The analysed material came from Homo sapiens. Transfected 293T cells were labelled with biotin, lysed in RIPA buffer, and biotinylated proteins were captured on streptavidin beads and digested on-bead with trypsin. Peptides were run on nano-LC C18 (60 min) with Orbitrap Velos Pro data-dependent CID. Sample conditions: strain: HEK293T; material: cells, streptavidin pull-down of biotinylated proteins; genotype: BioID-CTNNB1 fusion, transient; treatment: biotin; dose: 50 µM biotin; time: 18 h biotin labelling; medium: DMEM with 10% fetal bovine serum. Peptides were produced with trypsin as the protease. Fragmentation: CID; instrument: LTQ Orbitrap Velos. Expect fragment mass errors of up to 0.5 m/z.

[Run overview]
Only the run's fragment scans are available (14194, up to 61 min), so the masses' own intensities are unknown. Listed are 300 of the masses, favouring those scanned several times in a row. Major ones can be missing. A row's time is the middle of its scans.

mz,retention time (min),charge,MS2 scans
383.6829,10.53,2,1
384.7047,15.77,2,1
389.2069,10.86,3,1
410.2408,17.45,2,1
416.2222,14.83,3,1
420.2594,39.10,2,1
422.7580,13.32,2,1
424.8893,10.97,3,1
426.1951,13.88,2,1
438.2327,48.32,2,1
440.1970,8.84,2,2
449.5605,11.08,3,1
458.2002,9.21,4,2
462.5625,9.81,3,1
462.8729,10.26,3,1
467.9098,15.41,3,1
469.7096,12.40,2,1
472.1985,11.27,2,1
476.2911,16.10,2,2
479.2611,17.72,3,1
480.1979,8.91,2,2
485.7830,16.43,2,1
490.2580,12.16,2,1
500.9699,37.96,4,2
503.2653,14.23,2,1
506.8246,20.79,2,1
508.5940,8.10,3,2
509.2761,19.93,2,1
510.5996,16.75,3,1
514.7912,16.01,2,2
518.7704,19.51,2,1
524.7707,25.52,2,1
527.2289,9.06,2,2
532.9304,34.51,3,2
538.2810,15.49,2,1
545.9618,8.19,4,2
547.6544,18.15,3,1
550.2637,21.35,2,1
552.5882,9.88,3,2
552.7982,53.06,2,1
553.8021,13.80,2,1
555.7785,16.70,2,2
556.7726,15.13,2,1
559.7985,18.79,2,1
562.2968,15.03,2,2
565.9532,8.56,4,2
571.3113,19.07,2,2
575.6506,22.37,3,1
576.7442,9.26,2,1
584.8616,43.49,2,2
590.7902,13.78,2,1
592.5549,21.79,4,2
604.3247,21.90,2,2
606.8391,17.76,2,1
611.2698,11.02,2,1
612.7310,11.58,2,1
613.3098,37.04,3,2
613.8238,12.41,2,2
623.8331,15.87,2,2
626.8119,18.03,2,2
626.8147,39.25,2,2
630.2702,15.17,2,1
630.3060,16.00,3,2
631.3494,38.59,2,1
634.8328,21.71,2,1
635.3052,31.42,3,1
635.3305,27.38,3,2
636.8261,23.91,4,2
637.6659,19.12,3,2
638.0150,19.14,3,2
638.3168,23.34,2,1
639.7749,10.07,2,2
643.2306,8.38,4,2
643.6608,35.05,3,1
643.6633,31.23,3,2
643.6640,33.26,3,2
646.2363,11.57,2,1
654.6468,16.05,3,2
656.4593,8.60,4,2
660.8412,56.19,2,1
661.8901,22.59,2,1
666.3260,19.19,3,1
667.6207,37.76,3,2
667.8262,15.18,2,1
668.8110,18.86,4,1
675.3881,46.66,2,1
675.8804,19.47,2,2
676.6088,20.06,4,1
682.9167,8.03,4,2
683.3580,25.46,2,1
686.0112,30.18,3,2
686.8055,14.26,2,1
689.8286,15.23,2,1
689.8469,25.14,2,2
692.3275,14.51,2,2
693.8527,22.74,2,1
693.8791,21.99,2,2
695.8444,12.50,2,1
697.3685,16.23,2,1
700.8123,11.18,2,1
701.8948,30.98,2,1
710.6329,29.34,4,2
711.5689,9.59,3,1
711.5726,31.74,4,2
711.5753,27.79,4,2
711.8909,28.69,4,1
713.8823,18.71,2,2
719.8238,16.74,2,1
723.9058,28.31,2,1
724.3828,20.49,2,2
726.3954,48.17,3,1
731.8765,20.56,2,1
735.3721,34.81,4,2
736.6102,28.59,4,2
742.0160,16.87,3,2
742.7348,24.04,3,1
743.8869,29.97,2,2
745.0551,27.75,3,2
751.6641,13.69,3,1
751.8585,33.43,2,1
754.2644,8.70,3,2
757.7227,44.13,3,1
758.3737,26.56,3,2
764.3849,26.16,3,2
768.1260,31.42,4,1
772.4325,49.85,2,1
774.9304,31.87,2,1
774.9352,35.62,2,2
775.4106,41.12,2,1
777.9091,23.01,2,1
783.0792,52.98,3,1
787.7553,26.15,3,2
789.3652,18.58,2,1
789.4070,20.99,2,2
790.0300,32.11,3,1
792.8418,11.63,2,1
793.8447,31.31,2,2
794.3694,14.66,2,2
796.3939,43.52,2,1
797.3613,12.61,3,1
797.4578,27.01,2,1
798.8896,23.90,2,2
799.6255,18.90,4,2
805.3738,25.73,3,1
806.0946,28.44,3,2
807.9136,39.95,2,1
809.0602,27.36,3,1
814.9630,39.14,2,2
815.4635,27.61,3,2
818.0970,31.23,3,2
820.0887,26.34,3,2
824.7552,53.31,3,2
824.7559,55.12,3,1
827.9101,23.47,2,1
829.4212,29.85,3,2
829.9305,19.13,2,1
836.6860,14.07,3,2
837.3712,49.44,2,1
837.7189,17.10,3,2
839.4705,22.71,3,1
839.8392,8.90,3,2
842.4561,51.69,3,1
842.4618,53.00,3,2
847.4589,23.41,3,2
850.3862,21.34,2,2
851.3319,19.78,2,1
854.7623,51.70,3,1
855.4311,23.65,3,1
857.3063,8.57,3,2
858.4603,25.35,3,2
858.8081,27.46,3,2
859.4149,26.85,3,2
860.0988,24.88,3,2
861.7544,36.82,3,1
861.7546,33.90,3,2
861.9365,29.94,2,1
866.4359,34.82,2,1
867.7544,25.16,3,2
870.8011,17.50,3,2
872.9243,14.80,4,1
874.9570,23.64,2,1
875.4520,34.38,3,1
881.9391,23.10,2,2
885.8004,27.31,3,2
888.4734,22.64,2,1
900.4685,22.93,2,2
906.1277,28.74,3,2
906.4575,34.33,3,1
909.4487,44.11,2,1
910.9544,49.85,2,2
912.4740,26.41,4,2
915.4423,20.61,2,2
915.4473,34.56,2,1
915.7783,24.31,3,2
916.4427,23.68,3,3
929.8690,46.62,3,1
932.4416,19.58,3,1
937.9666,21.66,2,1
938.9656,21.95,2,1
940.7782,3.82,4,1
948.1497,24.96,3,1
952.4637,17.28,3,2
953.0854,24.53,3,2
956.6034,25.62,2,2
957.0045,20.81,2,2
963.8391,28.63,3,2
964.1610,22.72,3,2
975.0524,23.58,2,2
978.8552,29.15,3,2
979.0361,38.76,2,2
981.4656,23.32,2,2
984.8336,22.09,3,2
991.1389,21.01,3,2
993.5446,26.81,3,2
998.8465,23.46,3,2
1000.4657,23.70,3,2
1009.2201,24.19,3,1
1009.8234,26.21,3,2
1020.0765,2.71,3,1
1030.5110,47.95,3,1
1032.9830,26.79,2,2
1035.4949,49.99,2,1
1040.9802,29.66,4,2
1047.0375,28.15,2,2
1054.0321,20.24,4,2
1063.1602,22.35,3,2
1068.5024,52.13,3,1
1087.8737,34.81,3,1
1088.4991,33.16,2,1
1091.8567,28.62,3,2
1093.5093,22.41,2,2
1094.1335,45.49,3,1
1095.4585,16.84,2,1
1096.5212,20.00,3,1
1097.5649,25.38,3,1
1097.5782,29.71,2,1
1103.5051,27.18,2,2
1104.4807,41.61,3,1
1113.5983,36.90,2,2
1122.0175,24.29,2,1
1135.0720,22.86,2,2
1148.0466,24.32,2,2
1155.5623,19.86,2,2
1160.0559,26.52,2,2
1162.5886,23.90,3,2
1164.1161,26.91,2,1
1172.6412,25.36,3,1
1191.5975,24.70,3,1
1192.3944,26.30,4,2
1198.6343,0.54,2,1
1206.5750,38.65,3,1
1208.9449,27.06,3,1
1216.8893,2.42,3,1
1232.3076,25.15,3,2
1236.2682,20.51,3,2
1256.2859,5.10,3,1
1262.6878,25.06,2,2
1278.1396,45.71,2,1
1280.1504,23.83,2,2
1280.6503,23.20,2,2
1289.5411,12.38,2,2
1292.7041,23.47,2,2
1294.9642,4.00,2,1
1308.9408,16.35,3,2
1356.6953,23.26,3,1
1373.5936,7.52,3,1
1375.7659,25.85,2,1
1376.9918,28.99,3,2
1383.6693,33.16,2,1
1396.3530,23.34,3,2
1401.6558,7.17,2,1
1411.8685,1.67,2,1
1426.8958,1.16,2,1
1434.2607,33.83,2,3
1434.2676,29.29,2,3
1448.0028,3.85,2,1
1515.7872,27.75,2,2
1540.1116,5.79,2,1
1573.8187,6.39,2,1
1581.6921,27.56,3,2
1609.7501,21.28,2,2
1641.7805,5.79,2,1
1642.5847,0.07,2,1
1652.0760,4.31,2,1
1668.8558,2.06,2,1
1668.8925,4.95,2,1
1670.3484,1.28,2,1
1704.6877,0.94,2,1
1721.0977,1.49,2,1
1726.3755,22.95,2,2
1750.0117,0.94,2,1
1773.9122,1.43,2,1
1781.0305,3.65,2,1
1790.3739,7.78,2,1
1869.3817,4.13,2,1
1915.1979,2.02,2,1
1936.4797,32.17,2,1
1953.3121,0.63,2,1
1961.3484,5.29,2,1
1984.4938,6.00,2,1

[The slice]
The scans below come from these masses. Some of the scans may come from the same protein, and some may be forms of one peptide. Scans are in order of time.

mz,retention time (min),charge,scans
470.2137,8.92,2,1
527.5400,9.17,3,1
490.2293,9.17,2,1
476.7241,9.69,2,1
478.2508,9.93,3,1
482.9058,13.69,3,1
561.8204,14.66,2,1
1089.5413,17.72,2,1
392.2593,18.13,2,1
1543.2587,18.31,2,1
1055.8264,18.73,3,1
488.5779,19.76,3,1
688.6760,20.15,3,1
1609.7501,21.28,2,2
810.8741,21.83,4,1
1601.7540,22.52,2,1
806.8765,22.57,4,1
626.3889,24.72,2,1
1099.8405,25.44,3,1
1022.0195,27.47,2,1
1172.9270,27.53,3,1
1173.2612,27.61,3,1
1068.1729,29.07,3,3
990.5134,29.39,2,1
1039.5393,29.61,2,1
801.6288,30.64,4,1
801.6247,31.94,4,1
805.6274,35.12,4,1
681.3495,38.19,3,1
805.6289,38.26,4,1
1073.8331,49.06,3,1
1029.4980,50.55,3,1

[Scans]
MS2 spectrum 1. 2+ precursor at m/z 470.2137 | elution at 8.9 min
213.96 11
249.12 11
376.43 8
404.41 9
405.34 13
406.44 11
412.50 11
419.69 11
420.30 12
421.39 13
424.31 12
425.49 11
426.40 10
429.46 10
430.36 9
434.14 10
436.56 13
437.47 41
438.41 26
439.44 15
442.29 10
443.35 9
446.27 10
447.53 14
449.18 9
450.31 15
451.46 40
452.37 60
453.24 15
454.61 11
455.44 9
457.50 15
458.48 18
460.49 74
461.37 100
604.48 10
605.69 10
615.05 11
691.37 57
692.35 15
Candidate: TM[Oxidation]STEQAR
Probability correct: 0.95
Fragment ions:
  249.12 b2
  461.37 precursor-H2O(2+)
  604.48 y5
  691.37 y6
  692.35 y6 M+1

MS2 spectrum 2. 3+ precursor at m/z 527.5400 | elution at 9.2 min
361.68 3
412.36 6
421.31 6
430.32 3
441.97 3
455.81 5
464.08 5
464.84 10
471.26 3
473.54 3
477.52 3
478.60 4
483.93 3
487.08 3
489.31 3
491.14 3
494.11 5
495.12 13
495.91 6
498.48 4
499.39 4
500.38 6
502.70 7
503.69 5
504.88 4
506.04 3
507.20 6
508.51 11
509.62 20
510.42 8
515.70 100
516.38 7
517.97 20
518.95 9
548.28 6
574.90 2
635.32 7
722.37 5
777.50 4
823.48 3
Candidate: DHSDSESTSSDNSGR
Probability correct: 0.90
Fragment ions:
  412.36 y8(2+)
  455.81 y9(2+)
  464.84 b9-H2O(2+)
  508.51 b10-H2O(2+)
  548.28 y5
  635.32 y6
  722.37 y7
  823.48 y8

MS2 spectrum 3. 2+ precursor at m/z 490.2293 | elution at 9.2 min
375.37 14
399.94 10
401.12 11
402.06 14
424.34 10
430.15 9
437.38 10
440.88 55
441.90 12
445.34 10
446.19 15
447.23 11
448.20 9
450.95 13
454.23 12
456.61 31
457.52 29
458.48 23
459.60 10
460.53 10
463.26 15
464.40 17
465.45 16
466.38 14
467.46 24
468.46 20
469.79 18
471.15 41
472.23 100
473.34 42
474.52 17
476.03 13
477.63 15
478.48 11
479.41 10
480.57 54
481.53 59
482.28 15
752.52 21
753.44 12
Candidate: INNENM[Oxidation]TK
Probability correct: 0.90
Fragment ions:
  454.23 b4-NH3
  471.15 b4
  481.53 precursor-H2O(2+)
  752.52 y6
  753.44 y6 M+1

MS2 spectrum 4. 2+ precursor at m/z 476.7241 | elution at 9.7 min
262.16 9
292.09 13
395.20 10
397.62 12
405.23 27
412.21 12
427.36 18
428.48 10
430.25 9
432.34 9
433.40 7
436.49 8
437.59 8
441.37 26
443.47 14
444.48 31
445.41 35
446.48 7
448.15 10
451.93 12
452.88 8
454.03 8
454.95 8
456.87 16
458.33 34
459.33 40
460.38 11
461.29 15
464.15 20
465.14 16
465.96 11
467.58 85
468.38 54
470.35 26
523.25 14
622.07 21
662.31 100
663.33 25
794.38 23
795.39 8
Candidate: ASGDVQTM[Oxidation]K
Probability correct: 0.99
Fragment ions:
  262.16 y4(2+)
  395.20 y3
  412.21 b5-H2O
  430.25 b5
  441.37 y8(2+)
  467.58 precursor-H2O(2+)
  523.25 y4
  794.38 y7
  795.39 y7 M+1

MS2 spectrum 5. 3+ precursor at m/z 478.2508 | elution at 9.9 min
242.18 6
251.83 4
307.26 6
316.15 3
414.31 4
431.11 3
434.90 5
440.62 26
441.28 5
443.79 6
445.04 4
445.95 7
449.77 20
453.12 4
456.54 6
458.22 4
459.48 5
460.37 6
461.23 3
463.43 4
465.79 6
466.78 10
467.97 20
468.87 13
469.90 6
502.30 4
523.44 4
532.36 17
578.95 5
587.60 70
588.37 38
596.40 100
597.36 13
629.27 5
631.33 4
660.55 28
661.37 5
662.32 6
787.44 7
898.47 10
Candidate: IKQESSEEAQKR
Probability correct: 0.99
Fragment ions:
  242.18 b2
  440.62 y11(3+)
  467.97 y8(2+)
  502.30 y4
  532.36 y9(2+)
  596.40 y10(2+)
  631.33 y5
  660.55 y11(2+)

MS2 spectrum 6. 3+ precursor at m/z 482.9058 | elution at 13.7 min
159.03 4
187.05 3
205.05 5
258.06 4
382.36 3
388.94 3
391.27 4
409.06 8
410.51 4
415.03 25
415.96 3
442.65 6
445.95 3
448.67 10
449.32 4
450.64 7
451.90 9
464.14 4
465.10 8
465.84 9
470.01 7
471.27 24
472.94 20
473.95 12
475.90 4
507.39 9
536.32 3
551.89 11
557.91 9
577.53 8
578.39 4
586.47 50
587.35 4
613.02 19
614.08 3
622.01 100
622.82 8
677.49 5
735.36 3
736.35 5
Candidate: CTAGTLHNLSHHR
Probability correct: 0.90
Fragment ions:
  187.05 b2-H2O
  205.05 b2
  258.06 b3-H2O
  382.36 y6(2+)
  415.03 y11(3+)
  448.67 y12(3+)
  449.32 y3
  450.64 y7(2+)
  507.39 y8(2+)
  536.32 y4
  557.91 y9(2+)
  586.47 y10(2+)
  613.02 y11-H2O(2+)
  622.01 y11(2+)

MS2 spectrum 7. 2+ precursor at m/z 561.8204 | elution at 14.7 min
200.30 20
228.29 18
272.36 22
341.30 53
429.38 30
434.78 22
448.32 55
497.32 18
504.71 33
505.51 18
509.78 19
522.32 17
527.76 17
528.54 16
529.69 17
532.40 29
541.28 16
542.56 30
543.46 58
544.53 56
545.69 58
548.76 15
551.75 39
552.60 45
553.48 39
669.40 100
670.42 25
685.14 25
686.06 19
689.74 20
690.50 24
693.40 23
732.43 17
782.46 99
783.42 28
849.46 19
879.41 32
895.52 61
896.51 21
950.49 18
Candidate: NLLLHQEGAK
Probability correct: 0.99
Fragment ions:
  200.30 a2 or y2-H2O
  228.29 b2
  341.30 b3
  448.32 y8(2+)
  504.71 y9(2+)
  532.40 y5
  552.60 precursor-H2O(2+)
  669.40 y6
  670.42 y6 M+1
  782.46 y7
  783.42 y7 M+1
  895.52 y8
  896.51 y8 M+1

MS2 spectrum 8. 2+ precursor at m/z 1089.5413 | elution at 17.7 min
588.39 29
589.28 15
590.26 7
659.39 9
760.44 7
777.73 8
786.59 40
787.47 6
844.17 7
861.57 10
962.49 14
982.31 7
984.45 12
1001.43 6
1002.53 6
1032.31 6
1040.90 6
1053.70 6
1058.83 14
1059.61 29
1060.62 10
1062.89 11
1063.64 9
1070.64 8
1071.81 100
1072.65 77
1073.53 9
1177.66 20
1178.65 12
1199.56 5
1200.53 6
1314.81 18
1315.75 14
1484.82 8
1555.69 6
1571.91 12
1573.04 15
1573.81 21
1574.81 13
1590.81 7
Candidate: QSYLDSGIHSGATTTAPSLSGK
Probability correct: 0.99
Fragment ions:
  588.39 y6
  659.39 y7
  760.44 y8
  786.59 y17(2+)
  844.17 y18(2+)
  861.57 y9
  962.49 y10
  982.31 y20(2+)
  984.45 b9-NH3
  1001.43 b9
  1070.64 b10-H2O
  1177.66 y13
  1178.65 y13 M+1
  1199.56 b12-NH3
  1314.81 y14
  1315.75 y14 M+1
  1484.82 y16
  1571.91 y17
  1573.81 b16-NH3
  1574.81 b16-NH3 M+1
  1590.81 b16

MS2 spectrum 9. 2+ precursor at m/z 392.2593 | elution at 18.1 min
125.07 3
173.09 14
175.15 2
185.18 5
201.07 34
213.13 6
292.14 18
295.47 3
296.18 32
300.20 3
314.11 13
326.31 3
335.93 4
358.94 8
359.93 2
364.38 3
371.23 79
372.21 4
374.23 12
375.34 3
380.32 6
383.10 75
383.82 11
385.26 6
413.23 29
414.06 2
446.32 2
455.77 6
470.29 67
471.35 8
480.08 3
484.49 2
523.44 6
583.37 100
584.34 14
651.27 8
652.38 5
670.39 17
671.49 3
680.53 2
Candidate: LSIVPVR
Probability correct: 0.85
Fragment ions:
  173.09 a2
  175.15 y1
  201.07 b2
  292.14 y5(2+)
  296.18 b3-H2O
  314.11 b3
  371.23 y3
  372.21 y3 M+1
  383.10 precursor-H2O(2+)
  385.26 a4
  413.23 b4
  414.06 b4 M+1
  470.29 y4
  471.35 y4 M+1
  583.37 y5
  584.34 y5 M+1
  670.39 y6
  671.49 y6 M+1

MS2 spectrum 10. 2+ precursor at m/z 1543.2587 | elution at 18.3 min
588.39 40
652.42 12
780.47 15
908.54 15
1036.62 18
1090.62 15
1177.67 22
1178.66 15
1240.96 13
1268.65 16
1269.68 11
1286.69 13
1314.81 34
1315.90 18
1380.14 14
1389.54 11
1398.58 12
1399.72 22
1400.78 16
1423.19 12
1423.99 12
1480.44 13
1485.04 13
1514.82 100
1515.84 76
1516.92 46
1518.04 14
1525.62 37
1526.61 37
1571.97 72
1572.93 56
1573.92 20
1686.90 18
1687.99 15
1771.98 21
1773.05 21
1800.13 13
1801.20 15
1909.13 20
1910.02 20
Relative to scan 8, the neutral mass is about 907.43 Da heavier. Shared peaks include that scan's y6, y13, y14, y16 and y17. Shifted by that mass: that scan's b9 to 1909.13 (b17 here).
Candidate: AAVSHWQQQSYLDSGIHSGATTTAPSLSGK
Probability correct: 0.90
Fragment ions:
  588.39 y6
  652.42 b6
  780.47 b7
  908.54 b8
  1036.62 b9
  1090.62 y12
  1177.67 y13
  1178.66 y13 M+1
  1268.65 b11-H2O
  1286.69 b11
  1314.81 y14
  1315.90 y14 M+1
  1399.72 b12
  1400.78 b12 M+1
  1485.04 y16
  1514.82 b13
  1515.84 b13 M+1
  1571.97 y17
  1572.93 y17 M+1
  1686.90 y18
  1687.99 y18 M+1
  1771.98 b16
  1773.05 b16 M+1
  1800.13 y19
  1801.20 y19 M+1
  1909.13 b17
  1910.02 b17 M+1

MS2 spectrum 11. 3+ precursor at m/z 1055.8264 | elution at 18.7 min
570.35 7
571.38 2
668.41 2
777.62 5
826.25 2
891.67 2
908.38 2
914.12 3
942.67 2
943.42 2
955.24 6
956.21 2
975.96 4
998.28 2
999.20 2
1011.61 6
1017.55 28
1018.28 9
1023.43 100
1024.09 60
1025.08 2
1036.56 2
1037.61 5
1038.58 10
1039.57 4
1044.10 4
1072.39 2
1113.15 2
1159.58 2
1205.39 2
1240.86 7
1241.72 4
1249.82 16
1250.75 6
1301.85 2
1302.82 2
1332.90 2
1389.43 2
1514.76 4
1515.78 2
Candidate: AAVSHWQQQSYLDSGIHSGATTTAPS[Phospho]LSGK
Probability correct: 0.45
Not ruled out: AAVSHWQQQSYLDSGIHSGATTTAPSLS[Phospho]GK 0.40
The fragments leave the site open.
Fragment ions under the best match:
  570.35 y6-H3PO4
  777.62 y17-H3PO4(2+)
  908.38 b8
  955.24 b17(2+)
  1023.43 precursor-H3PO4(3+)
  1113.15 b21(2+)
  1159.58 y13-H3PO4
  1249.82 b24(2+)
  1301.85 y25-H3PO4(2+)
  1514.76 b13
  1515.78 b13 M+1

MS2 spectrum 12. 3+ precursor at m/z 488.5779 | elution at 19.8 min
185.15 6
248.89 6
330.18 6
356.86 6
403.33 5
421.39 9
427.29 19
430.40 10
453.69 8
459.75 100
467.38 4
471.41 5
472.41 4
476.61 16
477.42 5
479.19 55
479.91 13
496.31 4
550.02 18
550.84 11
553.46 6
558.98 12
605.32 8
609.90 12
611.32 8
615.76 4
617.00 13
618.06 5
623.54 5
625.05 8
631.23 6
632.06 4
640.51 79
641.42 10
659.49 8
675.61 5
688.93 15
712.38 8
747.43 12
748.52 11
Candidate: SPYQEFTDHLVK
Probability correct: 0.99
Fragment ions:
  185.15 b2
  248.89 y4(2+)
  356.86 y6(2+)
  421.39 y7-H2O(2+) or y10-H2O(3+)
  427.29 b7(2+) or y10(3+)
  430.40 y7(2+)
  459.75 y11(3+)
  496.31 y4
  550.02 y9-H2O(2+)
  553.46 b9(2+)
  558.98 y9(2+)
  605.32 b5
  609.90 b10(2+)
  611.32 y5
  640.51 y10(2+)
  659.49 b11(2+)
  688.93 y11(2+)
  712.38 y6

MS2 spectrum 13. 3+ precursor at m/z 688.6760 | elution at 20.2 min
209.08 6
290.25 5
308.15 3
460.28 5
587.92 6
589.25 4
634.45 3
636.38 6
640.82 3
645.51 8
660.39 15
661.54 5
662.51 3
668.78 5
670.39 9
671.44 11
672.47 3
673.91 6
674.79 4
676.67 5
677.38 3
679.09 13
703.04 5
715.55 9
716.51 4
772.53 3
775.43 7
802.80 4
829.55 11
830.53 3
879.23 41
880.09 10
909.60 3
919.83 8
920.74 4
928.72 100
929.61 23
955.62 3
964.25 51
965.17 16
Candidate: HAVVNLINYQDDAELATR + a sodium ion in place of a proton (+21.982 Da) (site open)
Probability correct: 0.90
Fragment ions:
  209.08 b2
  290.25 b3-H2O
  308.15 b3
  460.28 y4
  589.25 y5
  634.45 b6
  645.51 b11(2+)
  660.39 y6
  661.54 y6 M+1
  703.04 b12(2+)
  715.55 y12(2+)
  772.53 y13(2+)
  775.43 y7
  802.80 b14(2+)
  829.55 y14(2+)
  879.23 y15(2+)
  928.72 y16(2+)
  964.25 y17(2+)

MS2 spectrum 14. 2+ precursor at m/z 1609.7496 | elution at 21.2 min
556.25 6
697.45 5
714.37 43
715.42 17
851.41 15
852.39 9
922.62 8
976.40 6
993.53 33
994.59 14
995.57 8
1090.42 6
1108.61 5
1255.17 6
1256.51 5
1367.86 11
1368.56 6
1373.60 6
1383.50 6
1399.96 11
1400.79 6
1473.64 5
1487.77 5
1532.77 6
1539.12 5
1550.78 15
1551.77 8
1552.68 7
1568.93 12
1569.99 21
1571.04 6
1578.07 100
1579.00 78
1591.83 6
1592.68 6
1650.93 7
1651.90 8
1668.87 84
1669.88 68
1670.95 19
Candidate: AAMFPETLDEGM[Oxidation]QIPSTQFDAAHPTNVQR
Probability correct: 0.85
Not ruled out: AAM[Oxidation]FPETLDEGMQIPSTQFDAAHPTNVQR 0.05
The fragments leave the site open.
Fragment ions under the best match:
  697.45 y6-NH3
  714.37 y6
  715.42 y6 M+1
  851.41 y7
  852.39 y7 M+1
  922.62 y8
  976.40 b9
  993.53 y9
  994.59 y9 M+1
  1090.42 y10-H2O
  1108.61 y10
  1383.50 y12
  1399.96 y25(2+)
  1532.77 b14-H2O
  1550.78 b14
  1551.77 b14 M+1
  1650.93 y15-H2O
  1668.87 y15
  1669.88 y15 M+1

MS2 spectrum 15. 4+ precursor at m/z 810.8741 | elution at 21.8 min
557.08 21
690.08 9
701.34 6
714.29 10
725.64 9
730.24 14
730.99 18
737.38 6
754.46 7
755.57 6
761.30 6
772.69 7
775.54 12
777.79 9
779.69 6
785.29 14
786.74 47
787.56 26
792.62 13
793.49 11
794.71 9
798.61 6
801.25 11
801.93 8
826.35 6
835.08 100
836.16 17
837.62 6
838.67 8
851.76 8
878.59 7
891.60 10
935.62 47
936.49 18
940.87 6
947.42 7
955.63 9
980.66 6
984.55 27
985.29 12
Candidate: AAMFPETLDEGM[Oxidation]QIPSTQFDAAHPTNVQR + a sodium ion in place of a proton (+21.982 Da) (site open)
Probability correct: 0.20
Not ruled out: AAM[Oxidation]FPETLDEGMQIPSTQFDAAHPTNVQR with a sodium ion in place of a proton (+21.982 Da) (unlocalised) 0.15
The fragments leave the site open.
Fragment ions under the best match:
  557.08 y15(3+)
  714.29 y6
  835.08 y15(2+)
  891.60 y16(2+)
  955.63 y17(2+)

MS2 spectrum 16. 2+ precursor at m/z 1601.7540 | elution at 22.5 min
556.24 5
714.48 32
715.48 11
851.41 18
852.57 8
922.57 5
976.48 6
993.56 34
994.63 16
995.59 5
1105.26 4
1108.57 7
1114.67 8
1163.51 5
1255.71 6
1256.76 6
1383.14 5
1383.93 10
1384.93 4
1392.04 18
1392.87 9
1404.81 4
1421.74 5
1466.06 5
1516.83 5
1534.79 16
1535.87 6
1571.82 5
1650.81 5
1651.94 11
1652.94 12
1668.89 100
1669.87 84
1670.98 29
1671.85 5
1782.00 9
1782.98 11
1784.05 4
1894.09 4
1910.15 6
Compared with scan 14, this peptide measures about 15.99 Da lighter. The peaks in common include that scan's b9, y6, y7, y8, y9, y10, y12 and y15. Shifted by that mass, divided by the ion's charge: scan 14's b14 to 1534.79, y25(2+) to 1392.04.
Candidate: AAMFPETLDEGMQIPSTQFDAAHPTNVQR
Probability correct: 0.99
Fragment ions:
  714.48 y6
  715.48 y6 M+1
  851.41 y7
  852.57 y7 M+1
  922.57 y8
  976.48 b9
  993.56 y9
  994.63 y9 M+1
  1105.26 y20-H2O(2+)
  1108.57 y10
  1255.71 y11
  1256.76 y11 M+1
  1383.93 y12
  1384.93 y12 M+1
  1392.04 y25(2+)
  1404.81 b13-NH3
  1421.74 b13
  1516.83 b14-H2O
  1534.79 b14
  1535.87 b14 M+1
  1571.82 y14
  1650.81 y15-H2O
  1651.94 y15-NH3
  1652.94 y15-NH3 M+1
  1668.89 y15
  1669.87 y15 M+1
  1782.00 y16
  1782.98 y16 M+1
  1910.15 y17

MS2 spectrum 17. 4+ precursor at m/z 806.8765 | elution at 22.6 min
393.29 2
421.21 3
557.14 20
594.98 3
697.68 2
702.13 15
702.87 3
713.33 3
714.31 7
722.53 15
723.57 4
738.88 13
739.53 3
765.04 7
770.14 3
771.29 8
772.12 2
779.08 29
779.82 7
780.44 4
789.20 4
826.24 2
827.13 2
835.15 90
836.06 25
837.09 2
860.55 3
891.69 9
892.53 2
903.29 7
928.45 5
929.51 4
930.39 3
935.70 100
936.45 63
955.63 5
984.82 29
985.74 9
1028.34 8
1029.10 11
Candidate: AAMFPETLDEGMQIPSTQFDAAHPTNVQR + a sodium ion in place of a proton (+21.982 Da) (site open)
Probability correct: 0.40
Fragment ions:
  421.21 b4
  557.14 y15(3+)
  714.31 y6
  722.53 b13(2+)
  779.08 b14(2+)
  835.15 y15(2+)
  891.69 y16(2+)
  935.70 y25(3+)
  955.63 y17(2+)
  984.82 y26(3+)

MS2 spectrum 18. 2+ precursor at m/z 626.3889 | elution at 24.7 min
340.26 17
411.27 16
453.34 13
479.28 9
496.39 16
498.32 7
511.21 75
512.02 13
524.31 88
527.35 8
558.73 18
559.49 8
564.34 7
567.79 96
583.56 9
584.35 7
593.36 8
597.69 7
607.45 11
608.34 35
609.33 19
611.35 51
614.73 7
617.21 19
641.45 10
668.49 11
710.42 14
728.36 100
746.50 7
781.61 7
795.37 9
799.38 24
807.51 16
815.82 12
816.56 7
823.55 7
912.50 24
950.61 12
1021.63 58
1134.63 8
Candidate: LIILASGGPQALV
Probability correct: 0.99
Fragment ions:
  340.26 b3
  453.34 b4
  496.39 a5
  524.31 b5
  527.35 y5
  593.36 b6-H2O
  611.35 b6
  617.21 precursor-H2O(2+)
  641.45 y7
  668.49 b7
  710.42 y8-H2O
  728.36 y8
  781.61 y9-H2O
  799.38 y9
  912.50 y10
  950.61 b10
  1021.63 b11
  1134.63 b12

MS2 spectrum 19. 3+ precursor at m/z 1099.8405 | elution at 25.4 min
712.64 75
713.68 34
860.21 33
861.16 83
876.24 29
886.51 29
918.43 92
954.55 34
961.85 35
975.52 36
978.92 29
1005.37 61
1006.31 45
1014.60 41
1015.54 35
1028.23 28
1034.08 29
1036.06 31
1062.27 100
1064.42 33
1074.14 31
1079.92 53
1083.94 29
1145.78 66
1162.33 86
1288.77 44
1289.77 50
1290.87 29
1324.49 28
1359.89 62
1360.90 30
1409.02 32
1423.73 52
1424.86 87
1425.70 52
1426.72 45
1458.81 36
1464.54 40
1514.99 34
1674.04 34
Candidate: FTEQVEAAVEALSSDPAQPMDEN[Deamidated]EFIDASR
Probability correct: 0.70
Not ruled out: FTEQVEAAVEALSSDPAQ[Deamidated]PMDENEFIDASR 0.10
The fragments leave the site open.
Fragment ions under the best match:
  861.16 y15(2+)
  876.24 b8
  918.43 y16(2+)
  961.85 y17(2+)
  975.52 b9
  1005.37 y18(2+)
  1062.27 y19(2+)
  1162.33 y21(2+)
  1288.77 b12
  1424.86 y12

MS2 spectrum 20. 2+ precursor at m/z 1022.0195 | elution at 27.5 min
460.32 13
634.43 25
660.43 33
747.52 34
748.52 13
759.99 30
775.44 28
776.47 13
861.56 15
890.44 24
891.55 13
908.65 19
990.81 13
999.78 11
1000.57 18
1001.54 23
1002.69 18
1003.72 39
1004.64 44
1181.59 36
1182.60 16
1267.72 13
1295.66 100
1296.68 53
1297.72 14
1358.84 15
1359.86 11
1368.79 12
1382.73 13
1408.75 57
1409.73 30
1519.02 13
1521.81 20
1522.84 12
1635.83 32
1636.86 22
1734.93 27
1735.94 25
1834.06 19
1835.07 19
Candidate: HAVVNLINYQDDAELATR via the M+1 peak
Probability correct: 0.90
Fragment ions:
  460.32 y4
  634.43 b6
  660.43 y6
  747.52 b7
  748.52 b7 M+1
  775.44 y7
  776.47 y7 M+1
  861.56 b8
  890.44 y8
  891.55 y8 M+1
  908.65 y16-H2O(2+)
  1000.57 y9-H2O
  1001.54 y9-NH3
  1002.69 y9-NH3 M+1
  1181.59 y10
  1182.60 y10 M+1
  1267.72 b11
  1295.66 y11
  1296.68 y11 M+1
  1382.73 b12
  1408.75 y12
  1409.73 y12 M+1
  1521.81 y13
  1522.84 y13 M+1
  1635.83 y14
  1636.86 y14 M+1
  1734.93 y15
  1735.94 y15 M+1
  1834.06 y16
  1835.07 y16 M+1

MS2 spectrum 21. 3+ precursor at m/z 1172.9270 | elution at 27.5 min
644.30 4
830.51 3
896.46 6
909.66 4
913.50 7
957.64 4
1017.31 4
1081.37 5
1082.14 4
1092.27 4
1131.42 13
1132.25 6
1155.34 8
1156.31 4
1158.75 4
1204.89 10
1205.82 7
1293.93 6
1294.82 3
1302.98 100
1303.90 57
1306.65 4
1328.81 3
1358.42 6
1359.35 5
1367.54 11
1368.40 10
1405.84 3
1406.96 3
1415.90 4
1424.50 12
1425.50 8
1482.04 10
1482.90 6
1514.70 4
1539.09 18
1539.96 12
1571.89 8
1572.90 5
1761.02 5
Candidate: VLDINDNEPVFTQDVFVGSVEELSAAHTLVMK
Probability correct: 0.90
Fragment ions:
  896.46 b8-NH3
  909.66 y17(2+)
  913.50 b8
  957.64 y9
  1131.42 y21(2+)
  1204.89 y22(2+)
  1302.98 y24(2+)
  1328.81 y12
  1367.54 y25(2+)
  1424.50 y26(2+)
  1482.04 y27(2+)
  1514.70 y14
  1539.09 y28(2+)
  1571.89 y15
  1572.90 y15 M+1

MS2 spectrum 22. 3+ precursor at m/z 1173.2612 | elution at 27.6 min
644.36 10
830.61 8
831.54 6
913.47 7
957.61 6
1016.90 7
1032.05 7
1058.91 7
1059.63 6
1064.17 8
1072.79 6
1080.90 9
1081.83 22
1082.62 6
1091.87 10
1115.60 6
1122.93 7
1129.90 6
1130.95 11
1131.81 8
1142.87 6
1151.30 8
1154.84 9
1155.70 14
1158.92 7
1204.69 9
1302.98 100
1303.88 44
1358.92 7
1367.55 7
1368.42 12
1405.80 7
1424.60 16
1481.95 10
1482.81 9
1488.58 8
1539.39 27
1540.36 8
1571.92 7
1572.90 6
Candidate: VLDINDNEPVFTQDVFVGSVEELSAAHTLVMK via the M+1 peak
Probability correct: 0.35
Not ruled out: VLDINDNEPVFTQ[Deamidated]DVFVGSVEELSAAHTLVMK 0.20; VLDINDN[Deamidated]EPVFTQDVFVGSVEELSAAHTLVMK 0.10
Fragment ions under the best match:
  830.61 y23-H2O(3+)
  913.47 b8
  957.61 y9
  1016.90 y19(2+)
  1064.17 y29(3+)
  1080.90 y20(2+)
  1130.95 y21(2+)
  1204.69 y22(2+)
  1302.98 y24(2+)
  1367.55 y25(2+)
  1424.60 y26(2+)
  1481.95 y27(2+)
  1571.92 y15
  1572.90 y15 M+1

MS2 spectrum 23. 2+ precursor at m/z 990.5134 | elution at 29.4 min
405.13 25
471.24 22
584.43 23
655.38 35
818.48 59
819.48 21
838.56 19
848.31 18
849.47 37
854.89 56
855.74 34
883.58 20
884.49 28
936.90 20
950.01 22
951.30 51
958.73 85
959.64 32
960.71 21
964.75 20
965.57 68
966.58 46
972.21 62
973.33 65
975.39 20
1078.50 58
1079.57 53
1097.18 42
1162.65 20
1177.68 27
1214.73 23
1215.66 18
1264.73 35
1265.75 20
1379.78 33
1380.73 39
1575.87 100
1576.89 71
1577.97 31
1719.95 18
Candidate: M[Oxidation]LGSPVDSVLFYAITTLH
Probability correct: 0.99
Fragment ions:
  405.13 b4
  471.24 y4
  584.43 y5
  655.38 y6
  818.48 y7
  819.48 y7 M+1
  884.49 b9-H2O
  965.57 y8
  966.58 y8 M+1
  1078.50 y9
  1162.65 b11
  1177.68 y10
  1264.73 y11
  1265.75 y11 M+1
  1379.78 y12
  1575.87 y14
  1576.89 y14 M+1
  1719.95 y16

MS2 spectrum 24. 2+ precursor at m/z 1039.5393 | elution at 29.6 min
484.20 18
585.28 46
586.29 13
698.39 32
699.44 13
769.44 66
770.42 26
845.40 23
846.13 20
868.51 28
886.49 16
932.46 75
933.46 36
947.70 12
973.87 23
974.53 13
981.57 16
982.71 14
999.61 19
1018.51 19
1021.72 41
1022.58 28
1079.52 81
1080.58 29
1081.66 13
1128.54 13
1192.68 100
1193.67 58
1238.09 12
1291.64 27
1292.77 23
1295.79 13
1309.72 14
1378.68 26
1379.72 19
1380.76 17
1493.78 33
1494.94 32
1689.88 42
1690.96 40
Candidate: MLGSPVDSVLFYAITTLHN
Probability correct: 0.99
Fragment ions:
  484.20 y4
  585.28 y5 or b6
  698.39 y6
  699.44 y6 M+1
  769.44 y7
  770.42 y7 M+1
  845.40 y15(2+)
  868.51 b9-H2O
  886.49 b9
  932.46 y8
  933.46 y8 M+1
  973.87 y18(2+) or b18(2+)
  981.57 b10-H2O
  999.61 b10
  1079.52 y9
  1080.58 y9 M+1
  1128.54 b11-H2O
  1192.68 y10
  1193.67 y10 M+1
  1291.64 y11 or b12-H2O
  1309.72 b12
  1378.68 y12
  1379.72 y12 M+1
  1493.78 y13
  1494.94 y13 M+1
  1689.88 y15
  1690.96 y15 M+1

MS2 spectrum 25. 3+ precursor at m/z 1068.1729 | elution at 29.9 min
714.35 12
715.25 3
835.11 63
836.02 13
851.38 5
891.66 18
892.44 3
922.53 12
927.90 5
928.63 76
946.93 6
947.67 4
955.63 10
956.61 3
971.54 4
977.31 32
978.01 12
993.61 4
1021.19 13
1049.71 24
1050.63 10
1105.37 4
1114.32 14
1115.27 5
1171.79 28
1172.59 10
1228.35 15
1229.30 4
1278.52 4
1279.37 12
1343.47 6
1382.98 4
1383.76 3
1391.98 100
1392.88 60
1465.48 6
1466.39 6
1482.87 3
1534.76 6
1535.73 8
Same neutral mass as scan 16, at another charge, but 7 min later. The peaks in common include that scan's b14, y6, y7, y8, y9 and y25(2+).
Candidate: AAMFPETLDEGMQIPSTQFDAAHPTNVQR
Probability correct: 0.99
Fragment ions:
  714.35 y6
  715.25 y6 M+1
  835.11 y15(2+)
  851.38 y7
  891.66 y16(2+)
  922.53 y8
  955.63 y17(2+)
  977.31 y26(3+)
  993.61 y9
  1021.19 y18(2+) or y27(3+)
  1049.71 y19(2+)
  1114.32 y20(2+)
  1171.79 y21(2+)
  1228.35 y22(2+)
  1278.52 y23(2+)
  1343.47 y24(2+)
  1391.98 y25(2+)
  1465.48 y26(2+)
  1534.76 b14

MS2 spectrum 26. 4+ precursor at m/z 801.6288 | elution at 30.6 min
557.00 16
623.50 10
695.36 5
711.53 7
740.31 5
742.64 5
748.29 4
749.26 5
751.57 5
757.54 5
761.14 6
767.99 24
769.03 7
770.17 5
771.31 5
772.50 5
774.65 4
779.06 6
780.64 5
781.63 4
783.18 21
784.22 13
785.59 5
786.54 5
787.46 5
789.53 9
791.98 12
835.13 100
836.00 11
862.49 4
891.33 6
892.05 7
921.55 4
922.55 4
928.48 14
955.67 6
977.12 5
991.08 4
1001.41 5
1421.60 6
Candidate: AAMFPETLDEGMQIPSTQFDAAHPTNVQR via the M+1 peak
Probability correct: 0.80
Fragment ions:
  557.00 y15(3+)
  748.29 b7
  767.99 b14(2+)
  835.13 y15(2+)
  928.48 y25(3+)
  955.67 y17(2+)
  1421.60 b13

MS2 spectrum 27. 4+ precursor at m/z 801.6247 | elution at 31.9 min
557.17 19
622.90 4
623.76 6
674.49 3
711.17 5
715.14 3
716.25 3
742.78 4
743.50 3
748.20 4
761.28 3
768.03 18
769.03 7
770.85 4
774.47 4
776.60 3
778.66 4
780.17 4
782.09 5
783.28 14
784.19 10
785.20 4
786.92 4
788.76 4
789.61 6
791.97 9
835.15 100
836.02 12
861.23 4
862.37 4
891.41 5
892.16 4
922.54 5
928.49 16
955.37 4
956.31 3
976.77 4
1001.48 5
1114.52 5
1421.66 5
Candidate: AAMFPETLDEGMQIPSTQFDAAHPTN[Deamidated]VQR
Probability correct: 0.35
Not ruled out: AAMFPETLDEGMQIPSTQFDAAHPTNVQ[Deamidated]R 0.20; AAMFPETLDEGMQIPSTQ[Deamidated]FDAAHPTNVQR 0.15; AAMFPETLDEGMQIPSTQFDAAHPTNVQR via the M+1 peak 0.15
Fragment ions under the best match:
  557.17 y15(3+)
  748.20 b7
  768.03 b14(2+)
  786.92 y14(2+)
  835.15 y15(2+)
  861.23 b8
  928.49 y25(3+)
  1114.52 y20(2+)
  1421.66 b13

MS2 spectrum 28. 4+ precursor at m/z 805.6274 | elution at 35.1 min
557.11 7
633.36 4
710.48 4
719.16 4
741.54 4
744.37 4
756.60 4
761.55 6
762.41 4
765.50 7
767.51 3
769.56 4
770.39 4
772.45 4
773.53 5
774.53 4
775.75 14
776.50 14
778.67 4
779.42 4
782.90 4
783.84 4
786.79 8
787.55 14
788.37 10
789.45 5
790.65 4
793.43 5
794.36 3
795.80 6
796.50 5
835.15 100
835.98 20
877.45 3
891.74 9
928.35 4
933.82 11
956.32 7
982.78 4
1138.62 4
Candidate: AAM[Oxidation]FPETLDEGMQIPSTQFDAAHPTNVQR via the M+1 peak
Probability correct: 0.15
Not ruled out: AAM[Oxidation]FPETLDEGMQIPSTQFDAAHPTN[Deamidated]VQR 0.15; AAM[Oxidation]FPETLDEGMQIPSTQ[Deamidated]FDAAHPTNVQR 0.10; AAM[Oxidation]FPETLDEGMQIPSTQFDAAHPTNVQ[Deamidated]R 0.10
Fragment ions under the best match:
  835.15 y15(2+)
  877.45 b8
  891.74 y16(2+)

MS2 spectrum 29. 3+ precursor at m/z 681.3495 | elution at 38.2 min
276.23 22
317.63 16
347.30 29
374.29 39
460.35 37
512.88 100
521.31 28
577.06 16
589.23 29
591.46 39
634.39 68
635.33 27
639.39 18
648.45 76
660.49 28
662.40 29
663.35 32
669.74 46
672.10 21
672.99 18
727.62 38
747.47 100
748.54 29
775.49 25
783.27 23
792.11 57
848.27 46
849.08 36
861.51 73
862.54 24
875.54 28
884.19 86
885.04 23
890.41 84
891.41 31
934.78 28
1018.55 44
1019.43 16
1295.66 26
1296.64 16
Against scan 13, the neutral mass is about 21.98 Da lighter. The peaks in common include scan 13's y4, y5, y6 and y7. Moved by the same mass, divided by the ion's charge: scan 13's b14(2+) to 792.11.
Candidate: HAVVNLINYQDDAELATR
Probability correct: 0.99
Fragment ions:
  276.23 y2
  317.63 b6(2+)
  347.30 y3
  374.29 b7(2+)
  460.35 y4
  512.88 b9(2+)
  521.31 b5
  577.06 b10(2+)
  589.23 y5
  591.46 y10(2+)
  634.39 b6 or b11(2+)
  639.39 y11-H2O(2+)
  648.45 y11(2+)
  660.49 y6
  727.62 b13(2+)
  747.47 b7
  748.54 b7 M+1
  775.49 y7
  792.11 b14(2+)
  848.27 b15(2+)
  861.51 b8
  862.54 b8 M+1
  884.19 b16(2+)
  890.41 y8
  891.41 y8 M+1
  934.78 b17(2+)
  1018.55 y9
  1019.43 y9 M+1
  1295.66 y11
  1296.64 y11 M+1

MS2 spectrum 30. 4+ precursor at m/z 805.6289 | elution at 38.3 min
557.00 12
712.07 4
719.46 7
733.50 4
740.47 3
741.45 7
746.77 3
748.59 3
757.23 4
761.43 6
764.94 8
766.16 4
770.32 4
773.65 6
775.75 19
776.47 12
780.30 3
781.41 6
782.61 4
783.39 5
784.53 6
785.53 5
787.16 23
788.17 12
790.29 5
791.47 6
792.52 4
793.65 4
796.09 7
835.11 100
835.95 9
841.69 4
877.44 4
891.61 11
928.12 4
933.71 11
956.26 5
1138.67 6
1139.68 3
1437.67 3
Candidate: AAMFPETLDEGM[Oxidation]QIPSTQFDAAHPTNVQR via the M+1 peak
Probability correct: 0.40
Not ruled out: AAM[Oxidation]FPETLDEGMQIPSTQ[Deamidated]FDAAHPTNVQR 0.10
Fragment ions under the best match:
  557.00 y15(3+)
  775.75 b14(2+)
  835.11 y15(2+)
  891.61 y16(2+)
  933.71 y25(3+)
  1437.67 b13

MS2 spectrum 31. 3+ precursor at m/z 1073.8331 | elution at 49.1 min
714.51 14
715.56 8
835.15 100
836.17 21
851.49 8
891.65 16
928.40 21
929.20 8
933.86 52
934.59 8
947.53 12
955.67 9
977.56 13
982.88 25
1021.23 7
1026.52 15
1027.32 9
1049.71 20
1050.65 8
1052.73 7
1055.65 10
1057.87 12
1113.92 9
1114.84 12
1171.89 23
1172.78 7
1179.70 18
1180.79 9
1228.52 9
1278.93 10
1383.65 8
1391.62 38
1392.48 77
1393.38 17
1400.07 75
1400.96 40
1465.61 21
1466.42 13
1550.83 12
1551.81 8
Candidate: AAM[Oxidation]FPETLDEGMQ[Deamidated]IPSTQFDAAHPTNVQR
Probability correct: 0.45
Not ruled out: AAM[Oxidation]FPETLDEGMQIPSTQ[Deamidated]FDAAHPTNVQR 0.15; AAM[Oxidation]FPETLDEGMQIPSTQFDAAHPTNVQR via the M+1 peak 0.15
Fragment ions under the best match:
  714.51 y6
  715.56 y6 M+1
  835.15 y15(2+)
  851.49 y7
  891.65 y16(2+)
  977.56 y26(3+)
  982.88 b18(2+)
  1026.52 y27(3+)
  1113.92 b20(2+)
  1114.84 y20(2+)
  1171.89 y21(2+)
  1228.52 y22(2+)
  1278.93 y23(2+)
  1383.65 y12
  1392.48 y25(2+)
  1465.61 y26(2+)

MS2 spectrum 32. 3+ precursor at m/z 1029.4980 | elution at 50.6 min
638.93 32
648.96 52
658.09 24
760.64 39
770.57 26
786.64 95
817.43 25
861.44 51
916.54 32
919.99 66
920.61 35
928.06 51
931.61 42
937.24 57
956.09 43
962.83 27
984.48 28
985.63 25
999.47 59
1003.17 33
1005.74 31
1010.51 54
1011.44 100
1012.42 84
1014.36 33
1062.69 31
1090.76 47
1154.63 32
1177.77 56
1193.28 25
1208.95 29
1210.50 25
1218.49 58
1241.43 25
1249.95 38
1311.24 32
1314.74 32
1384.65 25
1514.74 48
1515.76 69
Candidate: AAVSHWQ[Deamidated]QQSYLDSGIHSGATTTAPSLSGK
Probability correct: 0.30
Not ruled out: AAVSHWQQQ[Deamidated]SYLDSGIHSGATTTAPSLSGK 0.25; AAVSHWQQ[Deamidated]QSYLDSGIHSGATTTAPSLSGK 0.25
The fragments leave the site open.
Fragment ions under the best match:
  658.09 y14(2+)
  760.64 y8
  770.57 b22-H2O(3+)
  786.64 y17(2+)
  861.44 y9
  962.83 y10
  1090.76 y12
  1177.77 y13
  1218.49 y24(2+)
  1241.43 b24-H2O(2+)
  1311.24 y25(2+)
  1314.74 y14
  1515.76 b13

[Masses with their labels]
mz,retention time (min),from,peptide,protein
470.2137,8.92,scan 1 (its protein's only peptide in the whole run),TM[Oxidation]STEQAR,TAF1 (rests on one peptide)
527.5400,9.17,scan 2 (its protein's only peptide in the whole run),DHSDSESTSSDNSGR,KDM6A (rests on one peptide)
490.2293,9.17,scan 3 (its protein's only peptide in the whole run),INNENM[Oxidation]TK,MCM3AP (rests on one peptide)
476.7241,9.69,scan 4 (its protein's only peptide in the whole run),ASGDVQTM[Oxidation]K,DENND4C (rests on one peptide)
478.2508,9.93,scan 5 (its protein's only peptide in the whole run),IKQESSEEAQKR,MSANTD2 (rests on one peptide)
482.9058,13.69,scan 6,CTAGTLHNLSHHR,CTNNB1
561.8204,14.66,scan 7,NLLLHQEGAK,CTNNB1
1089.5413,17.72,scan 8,QSYLDSGIHSGATTTAPSLSGK,CTNNB1
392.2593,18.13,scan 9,LSIVPVR,RPS2
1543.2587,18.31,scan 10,AAVSHWQQQSYLDSGIHSGATTTAPSLSGK,CTNNB1
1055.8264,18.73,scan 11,AAVSHWQQQSYLDSGIHSGATTTAPS[Phospho]LSGK (site uncertain),CTNNB1
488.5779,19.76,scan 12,SPYQEFTDHLVK,RPS2
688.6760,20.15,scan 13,"HAVVNLINYQDDAELATR plus a sodium ion in place of a proton (+21.982 Da), site not determined",CTNNB1
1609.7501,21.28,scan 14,AAMFPETLDEGM[Oxidation]QIPSTQFDAAHPTNVQR (site uncertain),CTNNB1
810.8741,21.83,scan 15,AAMFPETLDEGM[Oxidation]QIPSTQFDAAHPTNVQR with a sodium ion in place of a proton (+21.982 Da); the site is not settled (only a guess),"CTNNB1, if the peptide is right"
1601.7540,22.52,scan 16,AAMFPETLDEGMQIPSTQFDAAHPTNVQR,CTNNB1
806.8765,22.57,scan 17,"AAMFPETLDEGMQIPSTQFDAAHPTNVQR plus a sodium ion in place of a proton (+21.982 Da), site not determined (only a guess)","CTNNB1, if the peptide is right"
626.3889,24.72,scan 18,LIILASGGPQALV,CTNNB1
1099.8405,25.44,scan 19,FTEQVEAAVEALSSDPAQPMDEN[Deamidated]EFIDASR (site uncertain),CTNNA1
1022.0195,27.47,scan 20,HAVVNLINYQDDAELATR via the M+1 peak,CTNNB1
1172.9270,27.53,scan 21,VLDINDNEPVFTQDVFVGSVEELSAAHTLVMK,DSG2
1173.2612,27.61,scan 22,VLDINDNEPVFTQDVFVGSVEELSAAHTLVMK via the M+1 peak (only a guess),"DSG2, if the peptide is right"
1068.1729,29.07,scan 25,AAMFPETLDEGMQIPSTQFDAAHPTNVQR,CTNNB1
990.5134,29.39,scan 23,M[Oxidation]LGSPVDSVLFYAITTLH,CTNNB1
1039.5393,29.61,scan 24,MLGSPVDSVLFYAITTLHN,CTNNB1
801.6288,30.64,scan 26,AAMFPETLDEGMQIPSTQFDAAHPTNVQR via the M+1 peak (uncertain),"CTNNB1, if the peptide is right"
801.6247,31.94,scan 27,AAMFPETLDEGMQIPSTQFDAAHPTN[Deamidated]VQR (modification uncertain),CTNNB1
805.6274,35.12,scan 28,AAM[Oxidation]FPETLDEGMQIPSTQFDAAHPTNVQR via the M+1 peak (only a guess),"CTNNB1, if the peptide is right"
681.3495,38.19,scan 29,HAVVNLINYQDDAELATR,CTNNB1
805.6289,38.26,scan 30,AAMFPETLDEGM[Oxidation]QIPSTQFDAAHPTNVQR via the M+1 peak (only a guess),"CTNNB1, if the peptide is right"
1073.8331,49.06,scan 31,AAM[Oxidation]FPETLDEGMQ[Deamidated]IPSTQFDAAHPTNVQR (only a guess),"CTNNB1, if the peptide is right"
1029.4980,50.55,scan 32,AAVSHWQ[Deamidated]QQSYLDSGIHSGATTTAPSLSGK (only a guess),"CTNNB1, if the peptide is right"

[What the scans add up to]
- Scans 6, 7, 8, 10, 11, 13, 14, 16, 18, 20, 23, 24, 25, 27 and 29: 9 peptides of Catenin beta-1 (CTNNB1, P35222). These scans cover residues 20-49, 96-124, 134-151, 213-225, 243-270 and 313-325 of its 781 residues. Scans 15, 17, 26, 28, 30, 31 and 32 may belong here too.
- Scans 9 and 12: 2 peptides of Small ribosomal subunit protein uS5 (RPS2, P15880). These scans cover residues 160-166 and 264-275 of its 293 residues.